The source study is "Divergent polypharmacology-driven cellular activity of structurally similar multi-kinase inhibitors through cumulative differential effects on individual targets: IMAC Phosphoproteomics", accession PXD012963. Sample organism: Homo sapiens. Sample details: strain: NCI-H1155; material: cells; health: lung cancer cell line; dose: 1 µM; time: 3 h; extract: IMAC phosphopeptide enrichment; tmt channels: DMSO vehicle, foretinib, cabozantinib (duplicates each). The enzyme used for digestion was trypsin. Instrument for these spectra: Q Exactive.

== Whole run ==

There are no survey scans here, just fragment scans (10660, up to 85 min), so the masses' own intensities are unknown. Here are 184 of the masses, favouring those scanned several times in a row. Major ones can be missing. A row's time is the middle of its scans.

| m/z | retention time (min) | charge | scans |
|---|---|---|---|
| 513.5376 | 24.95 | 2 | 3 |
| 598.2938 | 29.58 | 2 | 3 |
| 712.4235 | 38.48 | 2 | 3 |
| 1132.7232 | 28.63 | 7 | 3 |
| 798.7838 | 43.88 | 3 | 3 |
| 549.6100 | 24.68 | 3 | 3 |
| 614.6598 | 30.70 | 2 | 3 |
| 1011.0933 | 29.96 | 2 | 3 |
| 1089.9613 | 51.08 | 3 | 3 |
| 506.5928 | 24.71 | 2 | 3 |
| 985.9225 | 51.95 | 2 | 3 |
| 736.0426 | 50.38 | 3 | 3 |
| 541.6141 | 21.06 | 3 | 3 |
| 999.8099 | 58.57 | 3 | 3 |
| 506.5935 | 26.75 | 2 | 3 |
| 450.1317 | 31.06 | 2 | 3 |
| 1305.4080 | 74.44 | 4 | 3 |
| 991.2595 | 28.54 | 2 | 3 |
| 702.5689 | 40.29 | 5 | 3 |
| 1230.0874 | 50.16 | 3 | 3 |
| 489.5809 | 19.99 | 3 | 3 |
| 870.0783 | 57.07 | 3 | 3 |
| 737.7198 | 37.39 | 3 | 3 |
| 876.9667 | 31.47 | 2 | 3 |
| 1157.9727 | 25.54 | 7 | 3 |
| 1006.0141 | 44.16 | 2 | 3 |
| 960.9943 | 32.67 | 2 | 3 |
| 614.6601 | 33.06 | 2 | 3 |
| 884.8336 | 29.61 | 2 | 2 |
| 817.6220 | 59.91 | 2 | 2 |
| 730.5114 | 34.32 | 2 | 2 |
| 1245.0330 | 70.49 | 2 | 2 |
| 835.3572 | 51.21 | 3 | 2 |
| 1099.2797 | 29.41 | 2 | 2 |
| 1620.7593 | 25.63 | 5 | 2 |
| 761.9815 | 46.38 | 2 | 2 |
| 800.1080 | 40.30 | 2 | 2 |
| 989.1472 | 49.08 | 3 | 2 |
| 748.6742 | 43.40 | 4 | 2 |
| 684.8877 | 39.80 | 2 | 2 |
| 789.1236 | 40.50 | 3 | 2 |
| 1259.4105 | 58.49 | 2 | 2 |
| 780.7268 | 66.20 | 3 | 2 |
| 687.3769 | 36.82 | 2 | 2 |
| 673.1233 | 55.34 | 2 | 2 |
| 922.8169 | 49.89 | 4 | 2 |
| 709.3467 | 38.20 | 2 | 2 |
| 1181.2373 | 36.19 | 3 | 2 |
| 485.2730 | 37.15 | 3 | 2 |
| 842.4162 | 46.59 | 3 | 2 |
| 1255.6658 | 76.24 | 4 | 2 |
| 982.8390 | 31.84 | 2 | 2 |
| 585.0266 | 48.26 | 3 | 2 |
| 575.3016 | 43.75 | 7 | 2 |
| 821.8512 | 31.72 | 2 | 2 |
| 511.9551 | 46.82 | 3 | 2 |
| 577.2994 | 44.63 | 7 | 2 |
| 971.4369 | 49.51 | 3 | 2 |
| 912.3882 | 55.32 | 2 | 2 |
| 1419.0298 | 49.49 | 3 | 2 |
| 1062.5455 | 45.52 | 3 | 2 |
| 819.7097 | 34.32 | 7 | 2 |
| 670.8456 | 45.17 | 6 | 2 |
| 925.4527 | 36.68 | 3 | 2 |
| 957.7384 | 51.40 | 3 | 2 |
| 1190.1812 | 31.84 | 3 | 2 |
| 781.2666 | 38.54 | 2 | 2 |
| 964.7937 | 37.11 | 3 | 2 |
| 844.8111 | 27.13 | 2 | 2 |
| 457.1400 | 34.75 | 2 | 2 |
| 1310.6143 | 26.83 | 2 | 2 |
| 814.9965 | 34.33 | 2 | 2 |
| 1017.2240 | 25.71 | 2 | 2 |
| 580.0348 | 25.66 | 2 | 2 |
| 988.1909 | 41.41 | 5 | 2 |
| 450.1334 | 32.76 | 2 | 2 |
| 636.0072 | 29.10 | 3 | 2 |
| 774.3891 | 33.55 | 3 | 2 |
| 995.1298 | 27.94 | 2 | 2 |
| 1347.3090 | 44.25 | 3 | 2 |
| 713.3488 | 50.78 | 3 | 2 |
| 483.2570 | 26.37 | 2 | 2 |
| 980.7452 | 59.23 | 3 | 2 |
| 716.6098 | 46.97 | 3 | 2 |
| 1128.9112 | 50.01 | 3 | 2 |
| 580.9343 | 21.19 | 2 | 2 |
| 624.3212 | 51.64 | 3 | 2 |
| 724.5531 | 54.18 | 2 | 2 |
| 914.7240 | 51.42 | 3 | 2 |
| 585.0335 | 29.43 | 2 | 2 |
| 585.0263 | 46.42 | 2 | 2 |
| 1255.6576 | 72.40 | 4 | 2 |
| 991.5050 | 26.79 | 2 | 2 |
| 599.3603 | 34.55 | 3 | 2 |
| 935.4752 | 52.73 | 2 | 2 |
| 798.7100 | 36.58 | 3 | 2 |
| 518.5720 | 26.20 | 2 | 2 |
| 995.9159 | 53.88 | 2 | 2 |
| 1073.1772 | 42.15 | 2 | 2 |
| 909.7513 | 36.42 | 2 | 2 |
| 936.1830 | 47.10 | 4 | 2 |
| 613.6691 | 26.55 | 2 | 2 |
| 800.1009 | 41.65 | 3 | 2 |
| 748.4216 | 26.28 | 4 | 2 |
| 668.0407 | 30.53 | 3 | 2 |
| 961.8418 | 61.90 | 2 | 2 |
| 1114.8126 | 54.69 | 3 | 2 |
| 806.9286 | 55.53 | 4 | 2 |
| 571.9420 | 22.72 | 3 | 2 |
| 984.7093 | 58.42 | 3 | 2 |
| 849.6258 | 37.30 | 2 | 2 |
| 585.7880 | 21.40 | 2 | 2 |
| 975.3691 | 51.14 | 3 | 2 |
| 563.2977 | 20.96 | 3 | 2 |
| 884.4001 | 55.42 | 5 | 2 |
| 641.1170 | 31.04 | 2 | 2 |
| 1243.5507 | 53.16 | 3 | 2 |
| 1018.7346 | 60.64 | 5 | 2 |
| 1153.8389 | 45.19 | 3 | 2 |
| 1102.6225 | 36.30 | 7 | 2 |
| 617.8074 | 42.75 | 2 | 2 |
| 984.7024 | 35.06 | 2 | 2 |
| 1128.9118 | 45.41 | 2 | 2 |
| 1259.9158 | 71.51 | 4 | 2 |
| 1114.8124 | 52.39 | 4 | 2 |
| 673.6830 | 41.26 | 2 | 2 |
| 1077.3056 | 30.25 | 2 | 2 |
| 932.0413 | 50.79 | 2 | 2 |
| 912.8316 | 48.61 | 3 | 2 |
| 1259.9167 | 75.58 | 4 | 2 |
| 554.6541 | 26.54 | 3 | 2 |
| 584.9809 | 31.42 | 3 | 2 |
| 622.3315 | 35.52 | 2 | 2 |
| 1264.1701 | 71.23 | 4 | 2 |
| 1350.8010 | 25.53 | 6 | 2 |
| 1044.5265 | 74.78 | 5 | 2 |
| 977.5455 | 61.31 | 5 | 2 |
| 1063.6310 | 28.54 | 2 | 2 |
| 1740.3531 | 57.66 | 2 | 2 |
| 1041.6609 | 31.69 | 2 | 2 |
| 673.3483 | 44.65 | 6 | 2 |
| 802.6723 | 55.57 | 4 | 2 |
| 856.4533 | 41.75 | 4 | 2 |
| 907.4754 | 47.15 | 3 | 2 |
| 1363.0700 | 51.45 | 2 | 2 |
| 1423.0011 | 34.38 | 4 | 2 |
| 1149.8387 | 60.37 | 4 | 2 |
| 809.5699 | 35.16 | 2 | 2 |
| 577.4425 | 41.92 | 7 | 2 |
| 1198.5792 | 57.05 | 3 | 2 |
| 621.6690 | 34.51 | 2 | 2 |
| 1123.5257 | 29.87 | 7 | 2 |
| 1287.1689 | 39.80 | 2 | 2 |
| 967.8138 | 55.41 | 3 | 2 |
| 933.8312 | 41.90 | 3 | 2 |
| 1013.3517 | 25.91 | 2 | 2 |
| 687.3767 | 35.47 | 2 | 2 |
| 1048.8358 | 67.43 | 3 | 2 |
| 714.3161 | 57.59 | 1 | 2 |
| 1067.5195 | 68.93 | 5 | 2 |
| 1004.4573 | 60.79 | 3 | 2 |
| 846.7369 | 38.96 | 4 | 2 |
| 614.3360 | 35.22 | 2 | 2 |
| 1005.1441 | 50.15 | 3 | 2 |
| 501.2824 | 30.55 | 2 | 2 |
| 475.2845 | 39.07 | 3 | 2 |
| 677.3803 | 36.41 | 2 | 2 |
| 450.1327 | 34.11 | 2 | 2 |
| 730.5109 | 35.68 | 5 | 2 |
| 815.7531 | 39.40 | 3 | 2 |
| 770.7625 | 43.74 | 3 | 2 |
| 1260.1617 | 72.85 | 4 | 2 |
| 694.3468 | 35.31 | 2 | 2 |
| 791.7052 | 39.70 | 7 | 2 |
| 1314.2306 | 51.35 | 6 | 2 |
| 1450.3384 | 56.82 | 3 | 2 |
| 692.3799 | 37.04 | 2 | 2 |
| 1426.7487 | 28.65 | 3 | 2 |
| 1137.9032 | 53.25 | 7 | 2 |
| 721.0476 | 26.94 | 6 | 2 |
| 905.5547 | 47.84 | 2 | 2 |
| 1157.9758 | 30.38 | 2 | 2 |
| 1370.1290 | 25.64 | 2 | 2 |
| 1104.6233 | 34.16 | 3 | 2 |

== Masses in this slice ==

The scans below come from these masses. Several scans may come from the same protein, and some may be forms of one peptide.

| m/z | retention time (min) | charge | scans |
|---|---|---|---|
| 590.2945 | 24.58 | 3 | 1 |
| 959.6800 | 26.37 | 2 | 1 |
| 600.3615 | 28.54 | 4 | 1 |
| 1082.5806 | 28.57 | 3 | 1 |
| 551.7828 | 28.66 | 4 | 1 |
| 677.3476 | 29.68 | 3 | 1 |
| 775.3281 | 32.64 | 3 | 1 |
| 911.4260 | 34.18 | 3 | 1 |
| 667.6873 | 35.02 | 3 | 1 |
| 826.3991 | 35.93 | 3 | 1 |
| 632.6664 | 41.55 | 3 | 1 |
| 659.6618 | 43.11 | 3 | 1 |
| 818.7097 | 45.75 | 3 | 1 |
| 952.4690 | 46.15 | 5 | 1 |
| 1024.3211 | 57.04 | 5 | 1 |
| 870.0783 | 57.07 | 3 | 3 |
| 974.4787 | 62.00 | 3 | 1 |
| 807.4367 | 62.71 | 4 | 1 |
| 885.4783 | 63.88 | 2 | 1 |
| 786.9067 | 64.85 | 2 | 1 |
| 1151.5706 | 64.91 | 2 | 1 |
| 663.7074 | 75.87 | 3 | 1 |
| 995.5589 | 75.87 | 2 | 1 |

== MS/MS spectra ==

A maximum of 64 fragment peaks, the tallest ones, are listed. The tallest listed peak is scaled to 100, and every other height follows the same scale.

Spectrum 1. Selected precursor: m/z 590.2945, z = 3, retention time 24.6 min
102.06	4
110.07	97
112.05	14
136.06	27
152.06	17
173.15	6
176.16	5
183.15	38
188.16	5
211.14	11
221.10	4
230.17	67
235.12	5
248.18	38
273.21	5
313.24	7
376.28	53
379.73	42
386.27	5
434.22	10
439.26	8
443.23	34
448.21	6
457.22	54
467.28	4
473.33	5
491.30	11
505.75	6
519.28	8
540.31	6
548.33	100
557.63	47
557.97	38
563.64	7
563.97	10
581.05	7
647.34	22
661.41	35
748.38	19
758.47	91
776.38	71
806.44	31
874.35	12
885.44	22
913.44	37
What each peak is:
102.06 imm(E)
110.07 imm(H)
183.15 int(PI-CO)
211.14 int(PI)
230.17 intact tag
235.12 int(HP)
376.28 y1
379.73 y5²⁺
439.26 y6-H2O²⁺
457.22 b6-H3PO4²⁺
491.30 y2
505.75 b7-H3PO4²⁺
519.28 b3-H3PO4
548.33 y3
557.63 prec-H3PO4³⁺
647.34 b4-H3PO4
661.41 y4
758.47 y5
776.38 b5-H3PO4
874.35 b5
913.44 b6-H3PO4
ID: (tmt)-YGS(ph)QEHPIGDK(tmt)
Certainty: 99%
Source protein: Ras GTPase-activating protein 3 (RASA3, Q14644)

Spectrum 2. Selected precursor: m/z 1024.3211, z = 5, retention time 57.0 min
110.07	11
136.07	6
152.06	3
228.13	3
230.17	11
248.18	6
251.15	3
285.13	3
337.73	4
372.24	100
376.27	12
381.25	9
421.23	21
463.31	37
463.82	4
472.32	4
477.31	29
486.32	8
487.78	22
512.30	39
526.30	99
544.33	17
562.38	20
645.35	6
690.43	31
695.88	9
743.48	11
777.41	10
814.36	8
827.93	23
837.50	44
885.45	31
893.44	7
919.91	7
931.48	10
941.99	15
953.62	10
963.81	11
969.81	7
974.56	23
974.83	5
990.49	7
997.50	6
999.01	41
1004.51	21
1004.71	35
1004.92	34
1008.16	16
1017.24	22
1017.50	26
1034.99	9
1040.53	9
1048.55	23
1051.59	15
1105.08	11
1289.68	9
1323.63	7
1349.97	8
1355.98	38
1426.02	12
What each peak is:
110.07 imm(H)
228.13 int(NL)
230.17 intact tag
251.15 int(LH)
285.13 int(HF)
337.73 b2²⁺
372.24 b3-H3PO4²⁺
376.27 y1
421.23 b3²⁺
463.31 y2
477.31 b5-H3PO4²⁺
487.78 y6²⁺
526.30 b5²⁺
544.33 y7²⁺
562.38 y3
645.35 y9²⁺
690.43 y4
695.88 y10²⁺
743.48 b3-H3PO4
777.41 y11²⁺
827.93 y12²⁺
837.50 y5
885.45 y13²⁺
893.44 b17³⁺
941.99 y14²⁺
953.62 b5-H3PO4
969.81 b19³⁺
974.56 y6
990.49 y15-NH3²⁺
999.01 y15²⁺
1040.53 b21³⁺
1048.55 y16²⁺
1051.59 b5
1105.08 y17²⁺
ID: (tmt)-SK(tmt)S(ph)PLPPEEEAK(tmt)DEEEDQTLVNLDTYTSDLHFQVSK(tmt) as its M+2 isotope
Certainty: 85%
Alternative assignments: (tmt)-SK(tmt)S(ph)PLPPEEEAK(tmt)DEEEDQ(deam)TLVNLDTYTSDLHFQVSK(tmt) as its M+1 isotope, 5%
Deamidation and a 13C precursor both add about 1 Da.
Source protein: Heterogeneous nuclear ribonucleoprotein U-like protein 2 (HNRNPUL2, Q1KMD3)

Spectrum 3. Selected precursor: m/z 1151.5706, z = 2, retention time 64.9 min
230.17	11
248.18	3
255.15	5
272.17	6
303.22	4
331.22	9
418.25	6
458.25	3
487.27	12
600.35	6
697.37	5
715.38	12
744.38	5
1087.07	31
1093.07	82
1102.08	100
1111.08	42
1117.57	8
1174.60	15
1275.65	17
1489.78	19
What each peak is:
230.17 intact tag
255.15 y2-NH3
272.17 y2
303.22 a1
331.22 b1
418.25 b2
458.25 y3
487.27 b3-H3PO4
600.35 b4-H3PO4
715.38 b5-H3PO4
744.38 y6
1117.57 y9
1174.60 y10
1275.65 y11
1489.78 y13
ID: (tmt)-TSS(ph)LDTITGPYLTGQWPR
Certainty: 95%
Source protein: Glucocorticoid-induced transcript 1 protein (GLCCI1, Q86VQ1)

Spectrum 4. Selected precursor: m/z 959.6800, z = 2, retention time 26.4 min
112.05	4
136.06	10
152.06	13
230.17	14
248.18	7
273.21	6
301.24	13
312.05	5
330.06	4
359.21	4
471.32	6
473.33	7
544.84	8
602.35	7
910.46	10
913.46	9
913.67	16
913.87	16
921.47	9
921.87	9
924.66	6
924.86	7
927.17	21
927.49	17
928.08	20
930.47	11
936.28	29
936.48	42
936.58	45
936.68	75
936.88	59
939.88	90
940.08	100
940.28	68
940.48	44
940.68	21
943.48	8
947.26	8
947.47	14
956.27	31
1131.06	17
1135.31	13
What each peak is: -
ID: not identified

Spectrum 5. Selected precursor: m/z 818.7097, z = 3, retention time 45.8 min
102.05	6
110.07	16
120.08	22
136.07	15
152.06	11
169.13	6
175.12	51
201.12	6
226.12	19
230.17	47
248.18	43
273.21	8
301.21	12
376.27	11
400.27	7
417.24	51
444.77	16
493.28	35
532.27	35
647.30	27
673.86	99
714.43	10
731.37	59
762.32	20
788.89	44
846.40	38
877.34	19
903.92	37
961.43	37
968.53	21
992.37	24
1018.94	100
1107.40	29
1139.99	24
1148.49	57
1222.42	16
What each peak is:
102.05 imm(E)
120.08 imm(F)
175.12 y1
201.12 int(SL)
230.17 intact tag
273.21 a1
301.21 b1
400.27 b2
417.24 y3
493.28 b7²⁺
532.27 y4
647.30 y5
673.86 b10²⁺
714.43 b5
731.37 b11²⁺
762.32 y6
788.89 b12²⁺
846.40 b13²⁺
877.34 y7
903.92 b14²⁺
961.43 b15²⁺
968.53 b7-NH3
992.37 y8
1018.94 b16²⁺
1107.40 y9
1139.99 b18²⁺
1222.42 y10
ID: (tmt)-AVNSLRDFVDDDDDDDLER as its M+1 isotope
Certainty: 99%
Source protein: Spermatogenesis-defective protein 39 homolog (VIPAS39, Q9H9C1)

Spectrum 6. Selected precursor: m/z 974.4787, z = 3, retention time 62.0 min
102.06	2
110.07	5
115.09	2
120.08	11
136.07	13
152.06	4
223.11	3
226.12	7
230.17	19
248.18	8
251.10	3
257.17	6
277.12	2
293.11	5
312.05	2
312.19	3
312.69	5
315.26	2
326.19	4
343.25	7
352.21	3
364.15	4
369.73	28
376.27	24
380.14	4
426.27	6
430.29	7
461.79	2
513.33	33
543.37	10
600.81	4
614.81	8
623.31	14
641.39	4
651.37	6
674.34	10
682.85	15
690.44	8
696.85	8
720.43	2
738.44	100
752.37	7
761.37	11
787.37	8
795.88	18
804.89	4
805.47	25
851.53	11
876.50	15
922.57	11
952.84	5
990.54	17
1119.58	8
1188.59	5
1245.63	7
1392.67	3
What each peak is:
102.06 imm(E)
110.07 imm(H)
120.08 imm(F)
223.11 int(SY-CO)
226.12 int(PQ)
230.17 intact tag
251.10 int(SY)
257.17 y2²⁺
277.12 int(FE)
293.11 int(YE)
312.69 y3-NH3²⁺
315.26 a1
343.25 b1
364.15 int(FES)
369.73 y4²⁺
376.27 y1
380.14 int(ESY)
426.27 y5²⁺
430.29 b2
461.79 y6²⁺
513.33 y2
543.37 b3
641.39 y3
690.44 b4
720.43 y4-H2O
738.44 y4
805.47 b5
851.53 y5
876.50 b6
922.57 y6
990.54 b7
1119.58 b8
1245.63 b10-H3PO4
ID: (tmt)-LSIFDANES(ph)GFESYEALPQHK(tmt) as its M+1 isotope
Certainty: 90%
Alternative assignments: (tmt)-LSIFDANESGFES(ph)YEALPQHK(tmt) as its M+1 isotope, 5%
The site of the modification is ambiguous.
Source protein: DNA (cytosine-5)-methyltransferase 1 (DNMT1, P26358)

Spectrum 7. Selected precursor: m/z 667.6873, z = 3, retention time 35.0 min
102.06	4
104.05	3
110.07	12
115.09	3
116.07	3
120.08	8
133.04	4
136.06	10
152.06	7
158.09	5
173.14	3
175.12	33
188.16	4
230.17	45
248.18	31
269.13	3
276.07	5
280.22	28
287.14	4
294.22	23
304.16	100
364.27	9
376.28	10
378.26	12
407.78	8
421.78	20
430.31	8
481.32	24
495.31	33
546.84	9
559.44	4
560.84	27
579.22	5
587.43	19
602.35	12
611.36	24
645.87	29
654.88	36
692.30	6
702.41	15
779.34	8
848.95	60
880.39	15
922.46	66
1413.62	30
What each peak is:
102.06 imm(E)
104.05 imm(M)
120.08 imm(F)
158.09 y1-NH3
175.12 y1
230.17 intact tag
287.14 y2-NH3
294.22 b1²⁺
304.16 y2
378.26 b3²⁺
421.78 b4²⁺
495.31 b5²⁺
559.44 a1
560.84 b6²⁺
587.43 b1
602.35 b7-H2O²⁺
611.36 b7²⁺
645.87 b8-H2O²⁺
654.88 b8²⁺
702.41 b9-H2O²⁺
ID: [+229.1629]-K[+229.1629]PASFMTSIC[+58.0055]DER
Certainty: 90%
Source protein: ATP-citrate synthase (ACLY, P53396)

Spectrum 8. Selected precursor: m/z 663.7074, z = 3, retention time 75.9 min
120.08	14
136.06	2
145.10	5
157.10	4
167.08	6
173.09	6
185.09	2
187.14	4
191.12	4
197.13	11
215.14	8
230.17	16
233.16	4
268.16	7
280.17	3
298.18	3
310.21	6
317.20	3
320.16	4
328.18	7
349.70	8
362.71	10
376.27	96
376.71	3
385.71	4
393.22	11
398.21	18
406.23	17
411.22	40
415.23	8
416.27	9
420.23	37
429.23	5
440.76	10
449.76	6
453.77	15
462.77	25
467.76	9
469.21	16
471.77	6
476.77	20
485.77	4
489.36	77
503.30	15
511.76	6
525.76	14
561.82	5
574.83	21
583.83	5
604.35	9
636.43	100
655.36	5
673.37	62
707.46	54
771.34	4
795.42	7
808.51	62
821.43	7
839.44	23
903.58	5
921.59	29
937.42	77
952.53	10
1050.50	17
What each peak is:
120.08 imm(F)
145.10 int(TA-CO)
157.10 int(PS-CO)
167.08 int(PS-H2O)
173.09 int(TA)
185.09 int(PS)
187.14 int(LT-CO)
197.13 int(LT-H2O)
215.14 int(LT)
230.17 intact tag
280.17 int(PSI-H2O)
298.18 int(PSI)
317.20 b1
320.16 int(TAF)
376.27 y1
416.27 b2
489.36 y2
503.30 b3
604.35 b4
636.43 y3
673.37 b5-H3PO4
707.46 y4
771.34 b5
808.51 y5
903.58 y6-H2O
921.59 y6
937.42 b7-H2O
1050.50 b8-H2O
ID: (tmt)-SVSTS(ph)PSILTAFLK(tmt)
Certainty: 98%
Source protein: G protein-regulated inducer of neurite outgrowth 3 (GPRIN3, Q6ZVF9)

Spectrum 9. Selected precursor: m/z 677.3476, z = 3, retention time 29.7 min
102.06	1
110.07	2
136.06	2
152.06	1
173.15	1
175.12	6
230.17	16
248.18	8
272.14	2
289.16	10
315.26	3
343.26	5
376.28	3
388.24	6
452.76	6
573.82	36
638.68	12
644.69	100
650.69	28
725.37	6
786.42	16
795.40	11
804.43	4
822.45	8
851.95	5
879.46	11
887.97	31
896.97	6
What each peak is:
102.06 imm(E)
175.12 y1
230.17 intact tag
272.14 y2-NH3
289.16 y2
315.26 a1
343.26 b1
388.24 y4²⁺
452.76 y5²⁺
573.82 y7²⁺
644.69 prec-H3PO4³⁺
725.37 y10²⁺
786.42 b6-H3PO4
795.40 y12-H3PO4²⁺
822.45 b11-H3PO4²⁺
ID: (tmt)-LAS(ph)TSDIEEK(tmt)ENR
Certainty: 80%
Alternative assignments: (tmt)-LASTS(ph)DIEEK(tmt)ENR, 10%; (tmt)-LAST(ph)SDIEEK(tmt)ENR, 5%
The site of the modification is ambiguous.
Source protein: Protein phosphatase 1 regulatory subunit 12A (PPP1R12A, O14974)

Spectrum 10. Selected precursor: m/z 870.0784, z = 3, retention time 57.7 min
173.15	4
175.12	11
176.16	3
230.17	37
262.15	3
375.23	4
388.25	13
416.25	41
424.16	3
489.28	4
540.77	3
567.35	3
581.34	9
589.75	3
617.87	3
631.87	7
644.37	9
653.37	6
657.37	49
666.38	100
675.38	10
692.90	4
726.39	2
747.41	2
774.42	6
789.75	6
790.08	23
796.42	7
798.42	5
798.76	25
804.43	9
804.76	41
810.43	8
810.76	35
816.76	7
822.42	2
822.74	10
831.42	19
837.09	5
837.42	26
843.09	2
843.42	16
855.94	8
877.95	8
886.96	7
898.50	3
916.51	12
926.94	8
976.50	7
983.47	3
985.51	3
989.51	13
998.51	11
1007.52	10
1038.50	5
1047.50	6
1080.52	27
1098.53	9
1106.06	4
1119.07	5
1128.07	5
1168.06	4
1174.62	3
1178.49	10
What each peak is:
230.17 intact tag
262.15 y2
375.23 y3
388.25 a1
416.25 b1
489.28 y4
581.34 b6²⁺
631.87 b7²⁺
657.37 y6
666.38 b8-H3PO4²⁺
726.39 y7-H3PO4
747.41 b4
804.43 b5
837.42 prec-H3PO4³⁺
ID: [+229.1629]-WPFSGK[+229.1629]TS[+79.9663]PPC[+58.0055]S[+79.9663]PANLSR
Certainty: 90%
Source protein: Choline-phosphate cytidylyltransferase A (PCYT1A, P49585)

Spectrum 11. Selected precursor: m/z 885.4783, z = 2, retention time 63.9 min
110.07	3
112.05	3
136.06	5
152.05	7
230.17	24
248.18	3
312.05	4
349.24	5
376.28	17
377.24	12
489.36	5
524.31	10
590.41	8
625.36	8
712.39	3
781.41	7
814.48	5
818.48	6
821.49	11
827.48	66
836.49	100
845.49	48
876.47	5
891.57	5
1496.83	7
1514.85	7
What each peak is:
230.17 intact tag
349.24 a1
376.28 y1
377.24 b1
489.36 y2
524.31 b2
590.41 y3
625.36 b3
712.39 b4
781.41 b5-H3PO4
836.49 prec-H3PO4²⁺
876.47 prec-H2O²⁺
891.57 y6
ID: (tmt)-FFTSS(ph)TSLTLK(tmt)
Certainty: 95%
Source protein: Nuclear pore complex protein Nup88 (NUP88, Q99567)

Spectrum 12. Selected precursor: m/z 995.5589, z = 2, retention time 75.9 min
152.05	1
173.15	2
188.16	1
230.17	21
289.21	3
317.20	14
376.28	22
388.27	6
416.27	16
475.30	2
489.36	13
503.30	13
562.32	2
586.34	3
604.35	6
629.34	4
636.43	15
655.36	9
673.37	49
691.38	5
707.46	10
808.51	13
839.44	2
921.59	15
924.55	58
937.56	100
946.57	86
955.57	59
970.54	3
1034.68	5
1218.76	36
What each peak is:
230.17 intact tag
289.21 a1
317.20 b1
376.28 y1
388.27 a2
416.27 b2
475.30 a3
489.36 y2
503.30 b3
586.34 b4-H2O
604.35 b4
636.43 y3
673.37 b5-H3PO4
707.46 y4
808.51 y5
921.59 y6
970.54 b8-H3PO4
1034.68 y7
1218.76 y9
ID: (tmt)-SVSTS(ph)PSILTAFLK(tmt) as its M+1 isotope
Certainty: 95%
Alternative assignments: (tmt)-SVSTSPS(ph)ILTAFLK(tmt) as its M+1 isotope, 5%
The site of the modification is ambiguous.
Source protein: G protein-regulated inducer of neurite outgrowth 3 (GPRIN3, Q6ZVF9)

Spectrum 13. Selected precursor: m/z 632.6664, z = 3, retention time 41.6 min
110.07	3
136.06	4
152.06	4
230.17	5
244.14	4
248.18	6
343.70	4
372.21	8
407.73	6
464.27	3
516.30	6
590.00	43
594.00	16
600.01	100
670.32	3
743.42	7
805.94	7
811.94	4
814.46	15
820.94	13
What each peak is:
230.17 intact tag
244.14 y2-H3PO4
516.30 b4
600.01 prec-H3PO4³⁺
743.42 b7
814.46 b8
ID: (tmt)-GSAALGGALALAERSS(ph)R
Certainty: 55%
Alternative assignments: (tmt)-GSAALGGALALAERS(ph)SR, 35%
The site of the modification is ambiguous.
Source protein: Mitotic-spindle organizing protein 2B (MZT2B, Q6NZ67)

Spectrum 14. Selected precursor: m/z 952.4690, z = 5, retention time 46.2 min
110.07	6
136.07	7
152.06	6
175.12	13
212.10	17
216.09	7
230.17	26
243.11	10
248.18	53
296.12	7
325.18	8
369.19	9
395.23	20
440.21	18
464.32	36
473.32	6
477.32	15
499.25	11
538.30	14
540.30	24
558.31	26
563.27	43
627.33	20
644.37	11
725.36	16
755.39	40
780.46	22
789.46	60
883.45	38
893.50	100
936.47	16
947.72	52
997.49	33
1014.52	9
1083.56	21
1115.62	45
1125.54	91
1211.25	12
What each peak is:
212.10 int(PN)
216.09 int(SQ)
230.17 intact tag
243.11 int(QN)
325.18 int(PNL)
395.23 y5²⁺
440.21 int(PNLD)
477.32 y2
540.30 b2
558.31 y8²⁺
627.33 b3
755.39 b4
780.46 y10²⁺
789.46 y5
883.45 b5
893.50 y12²⁺
997.49 b6
1115.62 y8
1125.54 b7
ID: (tmt)-FYSQQNQPNLDTQSGPESLLNSQS(ph)PESK(tmt)PQTPSQTK(tmt)
Certainty: 50%
Alternative assignments: (tmt)-FYSQQNQPNLDTQSGPESLLNS(ph)QSPESK(tmt)PQTPSQTK(tmt), 10%; (tmt)-FYSQQNQPNLDTQS(ph)GPESLLNSQSPESK(tmt)PQTPSQTK(tmt), 10%; (tmt)-FYSQQNQPNLDTQSGPES(ph)LLNSQSPESK(tmt)PQTPSQTK(tmt), 10%; none of these, 20%
The site of the modification is ambiguous.
Source protein: Zinc finger MYM-type protein 3 (ZMYM3, Q14202)

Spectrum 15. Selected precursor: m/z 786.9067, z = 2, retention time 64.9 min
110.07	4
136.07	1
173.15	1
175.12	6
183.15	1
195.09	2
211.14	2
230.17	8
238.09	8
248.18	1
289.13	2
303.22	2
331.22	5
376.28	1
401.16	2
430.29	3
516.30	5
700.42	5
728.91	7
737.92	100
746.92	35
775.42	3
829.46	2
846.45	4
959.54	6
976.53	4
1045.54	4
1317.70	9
What each peak is:
175.12 y1
183.15 int(LP-CO)
211.14 int(LP)
230.17 intact tag
289.13 y2-NH3
303.22 a1
331.22 b1
430.29 b2
516.30 y4
700.42 y6
737.92 prec-H3PO4²⁺
775.42 b5-H3PO4
829.46 y7
846.45 b6-H3PO4
959.54 b7-H3PO4
976.53 y8
1045.54 y9-H3PO4
ID: (tmt)-TVS(ph)FEALPIMR
Certainty: 99%
Source protein: Serine/threonine-protein phosphatase 6 regulatory ankyrin repeat subunit A (ANKRD28, O15084)

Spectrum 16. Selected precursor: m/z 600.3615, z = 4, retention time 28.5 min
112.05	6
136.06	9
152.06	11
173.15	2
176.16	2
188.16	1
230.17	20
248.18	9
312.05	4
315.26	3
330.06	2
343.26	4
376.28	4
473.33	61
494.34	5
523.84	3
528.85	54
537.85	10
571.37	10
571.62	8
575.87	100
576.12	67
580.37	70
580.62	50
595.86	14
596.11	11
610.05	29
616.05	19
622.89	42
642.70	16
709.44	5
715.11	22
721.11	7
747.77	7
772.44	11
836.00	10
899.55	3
What each peak is:
230.17 intact tag
315.26 a1
343.26 b1
376.28 y1
473.33 y2
494.34 b5²⁺
523.84 y5²⁺
528.85 b6-H3PO4²⁺
575.87 prec-H3PO4⁴⁺
576.12 prec-H3PO4⁴⁺+i
595.86 prec-H2O⁴⁺
596.11 prec-NH3⁴⁺
622.89 y7²⁺
642.70 b11³⁺
772.44 int(PTK(tmt)TD)
ID: (tmt)-ISLSK(tmt)S(ph)PTK(tmt)TDPK(tmt)
Certainty: 98%
Source protein: DBIRD complex subunit ZNF326 (ZNF326, Q5BKZ1)

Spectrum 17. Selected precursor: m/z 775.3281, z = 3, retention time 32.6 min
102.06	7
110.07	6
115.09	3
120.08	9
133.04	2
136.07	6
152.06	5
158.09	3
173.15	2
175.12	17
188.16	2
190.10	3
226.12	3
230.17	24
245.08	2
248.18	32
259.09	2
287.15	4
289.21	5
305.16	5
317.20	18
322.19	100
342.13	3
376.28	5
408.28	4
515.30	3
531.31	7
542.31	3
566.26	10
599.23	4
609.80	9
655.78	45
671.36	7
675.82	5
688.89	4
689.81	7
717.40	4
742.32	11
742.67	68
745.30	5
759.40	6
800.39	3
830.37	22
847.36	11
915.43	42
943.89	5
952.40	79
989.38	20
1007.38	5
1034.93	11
What each peak is:
102.06 imm(E)
120.08 imm(F)
158.09 y1-NH3
175.12 y1
226.12 int(PQ)
230.17 intact tag
245.08 int(ED)
259.09 int(EE)
289.21 a1
305.16 y2-NH3
317.20 b1
322.19 y2
542.31 b3
566.26 y4
599.23 int(PQEED)
609.80 b8²⁺
671.36 b4
742.67 prec-H3PO4³⁺
800.39 b5
847.36 y7-H3PO4
915.43 b6
ID: [+229.1629]-SPQEEDFRC[+58.0055]PS[+79.9663]DEDFR
Certainty: 90%
Source protein: RNA-binding protein 12B (RBM12B, Q8IXT5)

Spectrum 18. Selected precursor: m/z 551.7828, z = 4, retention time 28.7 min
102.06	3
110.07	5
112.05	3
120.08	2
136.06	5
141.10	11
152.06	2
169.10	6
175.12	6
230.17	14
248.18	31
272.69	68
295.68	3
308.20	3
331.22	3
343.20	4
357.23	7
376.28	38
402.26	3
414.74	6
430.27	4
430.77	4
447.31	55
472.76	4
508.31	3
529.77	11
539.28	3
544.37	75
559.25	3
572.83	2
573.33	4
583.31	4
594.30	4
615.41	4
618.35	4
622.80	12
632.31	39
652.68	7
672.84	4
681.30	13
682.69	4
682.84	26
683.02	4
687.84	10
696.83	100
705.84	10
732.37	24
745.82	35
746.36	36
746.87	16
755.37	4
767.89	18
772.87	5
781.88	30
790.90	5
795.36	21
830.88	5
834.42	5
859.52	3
What each peak is:
102.06 imm(E)
120.08 imm(F)
141.10 int(AP-CO)
169.10 int(AP)
230.17 intact tag
272.69 y3²⁺
308.20 y4²⁺
331.22 b1
376.28 y1
402.26 b2
447.31 y2
539.28 b8-H3PO4²⁺
544.37 y3
615.41 y4
618.35 b4-H3PO4
632.31 b10-H3PO4²⁺
681.30 b10²⁺
696.83 b11-H3PO4²⁺
745.82 b11²⁺
781.88 b13-H3PO4²⁺
795.36 b12²⁺
830.88 b13²⁺
834.42 b6-H3PO4
ID: (tmt)-TAS(ph)FSESRADEVAPAK(tmt)
Certainty: 65%
Alternative assignments: (tmt)-TASFS(ph)ESRADEVAPAK(tmt), 25%; (tmt)-TASFSES(ph)RADEVAPAK(tmt), 10%
The site of the modification is ambiguous.
Source protein: ATP-citrate synthase (ACLY, P53396)

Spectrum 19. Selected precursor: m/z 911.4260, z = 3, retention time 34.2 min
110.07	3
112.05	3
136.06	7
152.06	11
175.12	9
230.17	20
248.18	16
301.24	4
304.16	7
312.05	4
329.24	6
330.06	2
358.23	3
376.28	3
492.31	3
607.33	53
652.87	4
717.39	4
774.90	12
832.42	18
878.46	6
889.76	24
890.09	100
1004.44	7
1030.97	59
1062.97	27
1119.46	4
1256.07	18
What each peak is:
175.12 y1
230.17 intact tag
301.24 a1
304.16 y2
329.24 b1
492.31 b2
607.33 b3
652.87 b7²⁺
717.39 b8²⁺
774.90 b9²⁺
832.42 b10²⁺
889.76 prec-CH4SO³⁺
890.09 prec-CH4SO³⁺+i
1004.44 y8-CH4SO
1030.97 y15-CH4SO²⁺
1062.97 y15²⁺
1119.46 y9-CH4SO
ID: (tmt)-VYDPK(tmt)NEEDDM(ox)VEMEEER as its M+1 isotope
Certainty: 55%
Alternative assignments: (tmt)-VYDPK(tmt)NEEDDMVEM(ox)EEER as its M+1 isotope, 45%
The site of the modification is ambiguous.
Source protein: Nucleobindin-2 (NUCB2, P80303)

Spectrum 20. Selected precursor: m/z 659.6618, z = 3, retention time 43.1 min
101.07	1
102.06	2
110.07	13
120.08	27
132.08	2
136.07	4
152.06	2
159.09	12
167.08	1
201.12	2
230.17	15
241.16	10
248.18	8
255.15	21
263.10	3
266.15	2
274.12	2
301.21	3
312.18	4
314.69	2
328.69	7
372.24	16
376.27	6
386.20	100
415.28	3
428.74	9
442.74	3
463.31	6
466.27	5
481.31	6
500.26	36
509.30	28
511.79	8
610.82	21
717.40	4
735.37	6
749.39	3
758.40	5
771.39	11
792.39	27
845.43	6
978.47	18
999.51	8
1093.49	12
What each peak is:
102.06 imm(E)
110.07 imm(H)
120.08 imm(F)
159.09 imm(W)
230.17 intact tag
255.15 b3²⁺
263.10 int(FD)
301.21 b1
328.69 b4²⁺
372.24 b2
386.20 b5²⁺
415.28 int(GK(tmt))
442.74 b6²⁺
481.31 a3
500.26 b7²⁺
509.30 b3
735.37 y4
771.39 b5
792.39 y5
978.47 y6
999.51 b7
1093.49 y7
ID: (tmt)-AAHFDIDWGK(tmt)EDD
Certainty: 99%
Source protein: Chromodomain-helicase-DNA-binding protein 1 (CHD1, O14646)

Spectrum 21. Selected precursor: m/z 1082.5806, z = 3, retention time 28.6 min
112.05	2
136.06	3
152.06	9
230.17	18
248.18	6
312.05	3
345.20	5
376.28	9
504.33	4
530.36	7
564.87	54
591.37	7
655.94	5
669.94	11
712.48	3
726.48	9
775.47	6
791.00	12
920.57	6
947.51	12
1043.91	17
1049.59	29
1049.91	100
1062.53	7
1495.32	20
What each peak is:
230.17 intact tag
345.20 b1
376.28 y1
504.33 y2
530.36 b3²⁺
564.87 b4-H3PO4²⁺
591.37 y3
669.94 b6-H3PO4²⁺
726.48 b7-H3PO4²⁺
775.47 b7²⁺
791.00 b8-H3PO4²⁺
920.57 b11-H3PO4²⁺
947.51 y6
1049.59 prec-H3PO4³⁺
1062.53 y7
ID: (tmt)-DK(tmt)K(tmt)S(ph)PLIESTANMDNNQSQK(tmt) as its M+1 isotope
Certainty: 95%
Alternative assignments: (tmt)-DK(tmt)K(tmt)S(ph)PLIESTAN(deam)MDNNQSQK(tmt), 5%
Deamidation and a 13C precursor both add about 1 Da.
Source protein: Protein phosphatase 1 regulatory subunit 12A (PPP1R12A, O14974)

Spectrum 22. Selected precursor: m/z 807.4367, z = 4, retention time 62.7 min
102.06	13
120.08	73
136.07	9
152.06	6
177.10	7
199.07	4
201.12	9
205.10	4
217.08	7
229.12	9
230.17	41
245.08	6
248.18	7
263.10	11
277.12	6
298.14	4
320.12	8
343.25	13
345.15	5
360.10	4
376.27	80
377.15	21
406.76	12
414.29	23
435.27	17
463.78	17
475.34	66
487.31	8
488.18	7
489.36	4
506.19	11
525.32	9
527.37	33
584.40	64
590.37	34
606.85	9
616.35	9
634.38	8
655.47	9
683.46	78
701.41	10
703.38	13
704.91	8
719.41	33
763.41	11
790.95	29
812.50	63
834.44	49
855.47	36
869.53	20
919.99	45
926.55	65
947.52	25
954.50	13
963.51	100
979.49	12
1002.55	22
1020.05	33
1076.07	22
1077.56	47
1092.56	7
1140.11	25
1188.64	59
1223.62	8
What each peak is:
102.06 imm(E)
120.08 imm(F)
177.10 int(GF-CO)
199.07 int(SE-H2O)
201.12 int(LS)
205.10 int(GF)
217.08 int(SE)
229.12 int(VE)
230.17 intact tag
245.08 int(DE)
263.10 int(FD)
277.12 int(FE)
320.12 int(GFD)
343.25 b1
360.10 int(DED)
376.27 y1
377.15 int(GGFD)
414.29 b2
475.34 y2
487.31 int(EK(tmt))
527.37 b3
584.40 b4
590.37 y3
616.35 int(EEK(tmt))
634.38 int(EK(tmt)F)
683.46 b5
701.41 y4-H2O
703.38 int(SEEK(tmt))
719.41 y4
763.41 int(EEK(tmt)F)
790.95 y9²⁺
812.50 b6
834.44 y5
855.47 y10²⁺
869.53 b7
919.99 y11²⁺
926.55 b8
947.52 y6
954.50 y12-H2O²⁺
963.51 y12²⁺
1002.55 b15²⁺
1020.05 y13²⁺
1077.56 y14²⁺
1188.64 b10
ID: (tmt)-LAIGVEGGFDLSEEK(tmt)FELDEDVK(tmt)
Certainty: 99%
Source protein: Ubiquitin carboxyl-terminal hydrolase 5 (USP5, P45974)

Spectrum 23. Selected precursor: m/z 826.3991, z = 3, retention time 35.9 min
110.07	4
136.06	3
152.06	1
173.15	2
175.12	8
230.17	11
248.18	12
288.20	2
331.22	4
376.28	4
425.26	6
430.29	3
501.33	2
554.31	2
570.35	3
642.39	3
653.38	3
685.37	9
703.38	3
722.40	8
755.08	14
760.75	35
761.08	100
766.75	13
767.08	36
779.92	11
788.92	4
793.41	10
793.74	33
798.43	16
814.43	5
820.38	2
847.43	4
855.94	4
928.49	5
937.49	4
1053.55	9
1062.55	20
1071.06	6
What each peak is:
110.07 imm(H)
175.12 y1
230.17 intact tag
288.20 y2
331.22 b1
425.26 y3
430.29 b2
501.33 b3
554.31 y4
570.35 b4-H3PO4
642.39 b8-H3PO4²⁺
653.38 y5
685.37 b5-H3PO4
722.40 y6-H3PO4
793.74 prec-H3PO4³⁺
ID: [+229.1629]-TVAS[+79.9663]DLQK[+229.1629]C[+58.0055]DS[+79.9663]VEHLR
Certainty: 90%
Source protein: SH3 domain-binding protein 5-like (SH3BP5L, Q7L8J4)

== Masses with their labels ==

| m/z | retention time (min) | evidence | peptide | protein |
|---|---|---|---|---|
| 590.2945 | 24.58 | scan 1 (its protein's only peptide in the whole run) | (tmt)-YGS(ph)QEHPIGDK(tmt) | RASA3 (rests on one peptide) |
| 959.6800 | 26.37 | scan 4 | not assigned | - |
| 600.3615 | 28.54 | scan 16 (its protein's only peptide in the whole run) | (tmt)-ISLSK(tmt)S(ph)PTK(tmt)TDPK(tmt) | ZNF326 (rests on one peptide) |
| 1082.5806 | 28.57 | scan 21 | (tmt)-DK(tmt)K(tmt)S(ph)PLIESTANMDNNQSQK(tmt) as its M+1 isotope | PPP1R12A |
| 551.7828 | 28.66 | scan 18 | (tmt)-TAS(ph)FSESRADEVAPAK(tmt) (site uncertain) | ACLY |
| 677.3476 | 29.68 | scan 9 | (tmt)-LAS(ph)TSDIEEK(tmt)ENR (site uncertain) | PPP1R12A |
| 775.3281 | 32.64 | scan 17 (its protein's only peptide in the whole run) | [+229.1629]-SPQEEDFRC[+58.0055]PS[+79.9663]DEDFR | RBM12B (rests on one peptide) |
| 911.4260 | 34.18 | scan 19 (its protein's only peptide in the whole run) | (tmt)-VYDPK(tmt)NEEDDM(ox)VEMEEER as its M+1 isotope (site uncertain) | NUCB2 (rests on one peptide) |
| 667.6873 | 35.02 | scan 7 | [+229.1629]-K[+229.1629]PASFMTSIC[+58.0055]DER | ACLY |
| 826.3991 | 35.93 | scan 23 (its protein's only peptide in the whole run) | [+229.1629]-TVAS[+79.9663]DLQK[+229.1629]C[+58.0055]DS[+79.9663]VEHLR | SH3BP5L (rests on one peptide) |
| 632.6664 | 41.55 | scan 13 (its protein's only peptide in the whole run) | (tmt)-GSAALGGALALAERSS(ph)R (site uncertain) | MZT2B (rests on one peptide) |
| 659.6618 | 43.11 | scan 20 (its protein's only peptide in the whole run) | (tmt)-AAHFDIDWGK(tmt)EDD | CHD1 (rests on one peptide) |
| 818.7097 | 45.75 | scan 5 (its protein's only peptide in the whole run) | (tmt)-AVNSLRDFVDDDDDDDLER as its M+1 isotope | VIPAS39 (rests on one peptide) |
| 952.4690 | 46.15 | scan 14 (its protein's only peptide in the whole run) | (tmt)-FYSQQNQPNLDTQSGPESLLNSQS(ph)PESK(tmt)PQTPSQTK(tmt) (site uncertain) | ZMYM3 (rests on one peptide) |
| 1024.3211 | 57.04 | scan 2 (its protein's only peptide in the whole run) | (tmt)-SK(tmt)S(ph)PLPPEEEAK(tmt)DEEEDQTLVNLDTYTSDLHFQVSK(tmt) as its M+2 isotope | HNRNPUL2 (rests on one peptide) |
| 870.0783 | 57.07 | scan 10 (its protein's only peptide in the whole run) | [+229.1629]-WPFSGK[+229.1629]TS[+79.9663]PPC[+58.0055]S[+79.9663]PANLSR | PCYT1A (rests on one peptide) |
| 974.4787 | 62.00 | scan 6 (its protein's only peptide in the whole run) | (tmt)-LSIFDANES(ph)GFESYEALPQHK(tmt) as its M+1 isotope (site uncertain) | DNMT1 (rests on one peptide) |
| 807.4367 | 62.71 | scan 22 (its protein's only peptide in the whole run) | (tmt)-LAIGVEGGFDLSEEK(tmt)FELDEDVK(tmt) | USP5 (rests on one peptide) |
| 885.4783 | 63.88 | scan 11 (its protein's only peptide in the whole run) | (tmt)-FFTSS(ph)TSLTLK(tmt) | NUP88 (rests on one peptide) |
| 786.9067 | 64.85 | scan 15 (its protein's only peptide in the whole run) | (tmt)-TVS(ph)FEALPIMR | ANKRD28 (rests on one peptide) |
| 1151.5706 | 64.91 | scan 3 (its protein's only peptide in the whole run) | (tmt)-TSS(ph)LDTITGPYLTGQWPR | GLCCI1 (rests on one peptide) |
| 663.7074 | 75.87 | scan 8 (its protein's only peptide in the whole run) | (tmt)-SVSTS(ph)PSILTAFLK(tmt) | GPRIN3 (rests on one peptide) |
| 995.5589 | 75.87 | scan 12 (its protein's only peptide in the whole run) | (tmt)-SVSTS(ph)PSILTAFLK(tmt) as its M+1 isotope (site uncertain) | GPRIN3 (rests on one peptide) |

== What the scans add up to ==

- Scans 7 and 18: 2 peptides of ATP-citrate synthase (ACLY, P53396). These scans cover residues 453-468 and 836-848 of its 1101 residues.
- Scans 9 and 21: 2 peptides of Protein phosphatase 1 regulatory subunit 12A (PPP1R12A, O14974). These scans cover residues 296-315 and 505-517 of its 1030 residues.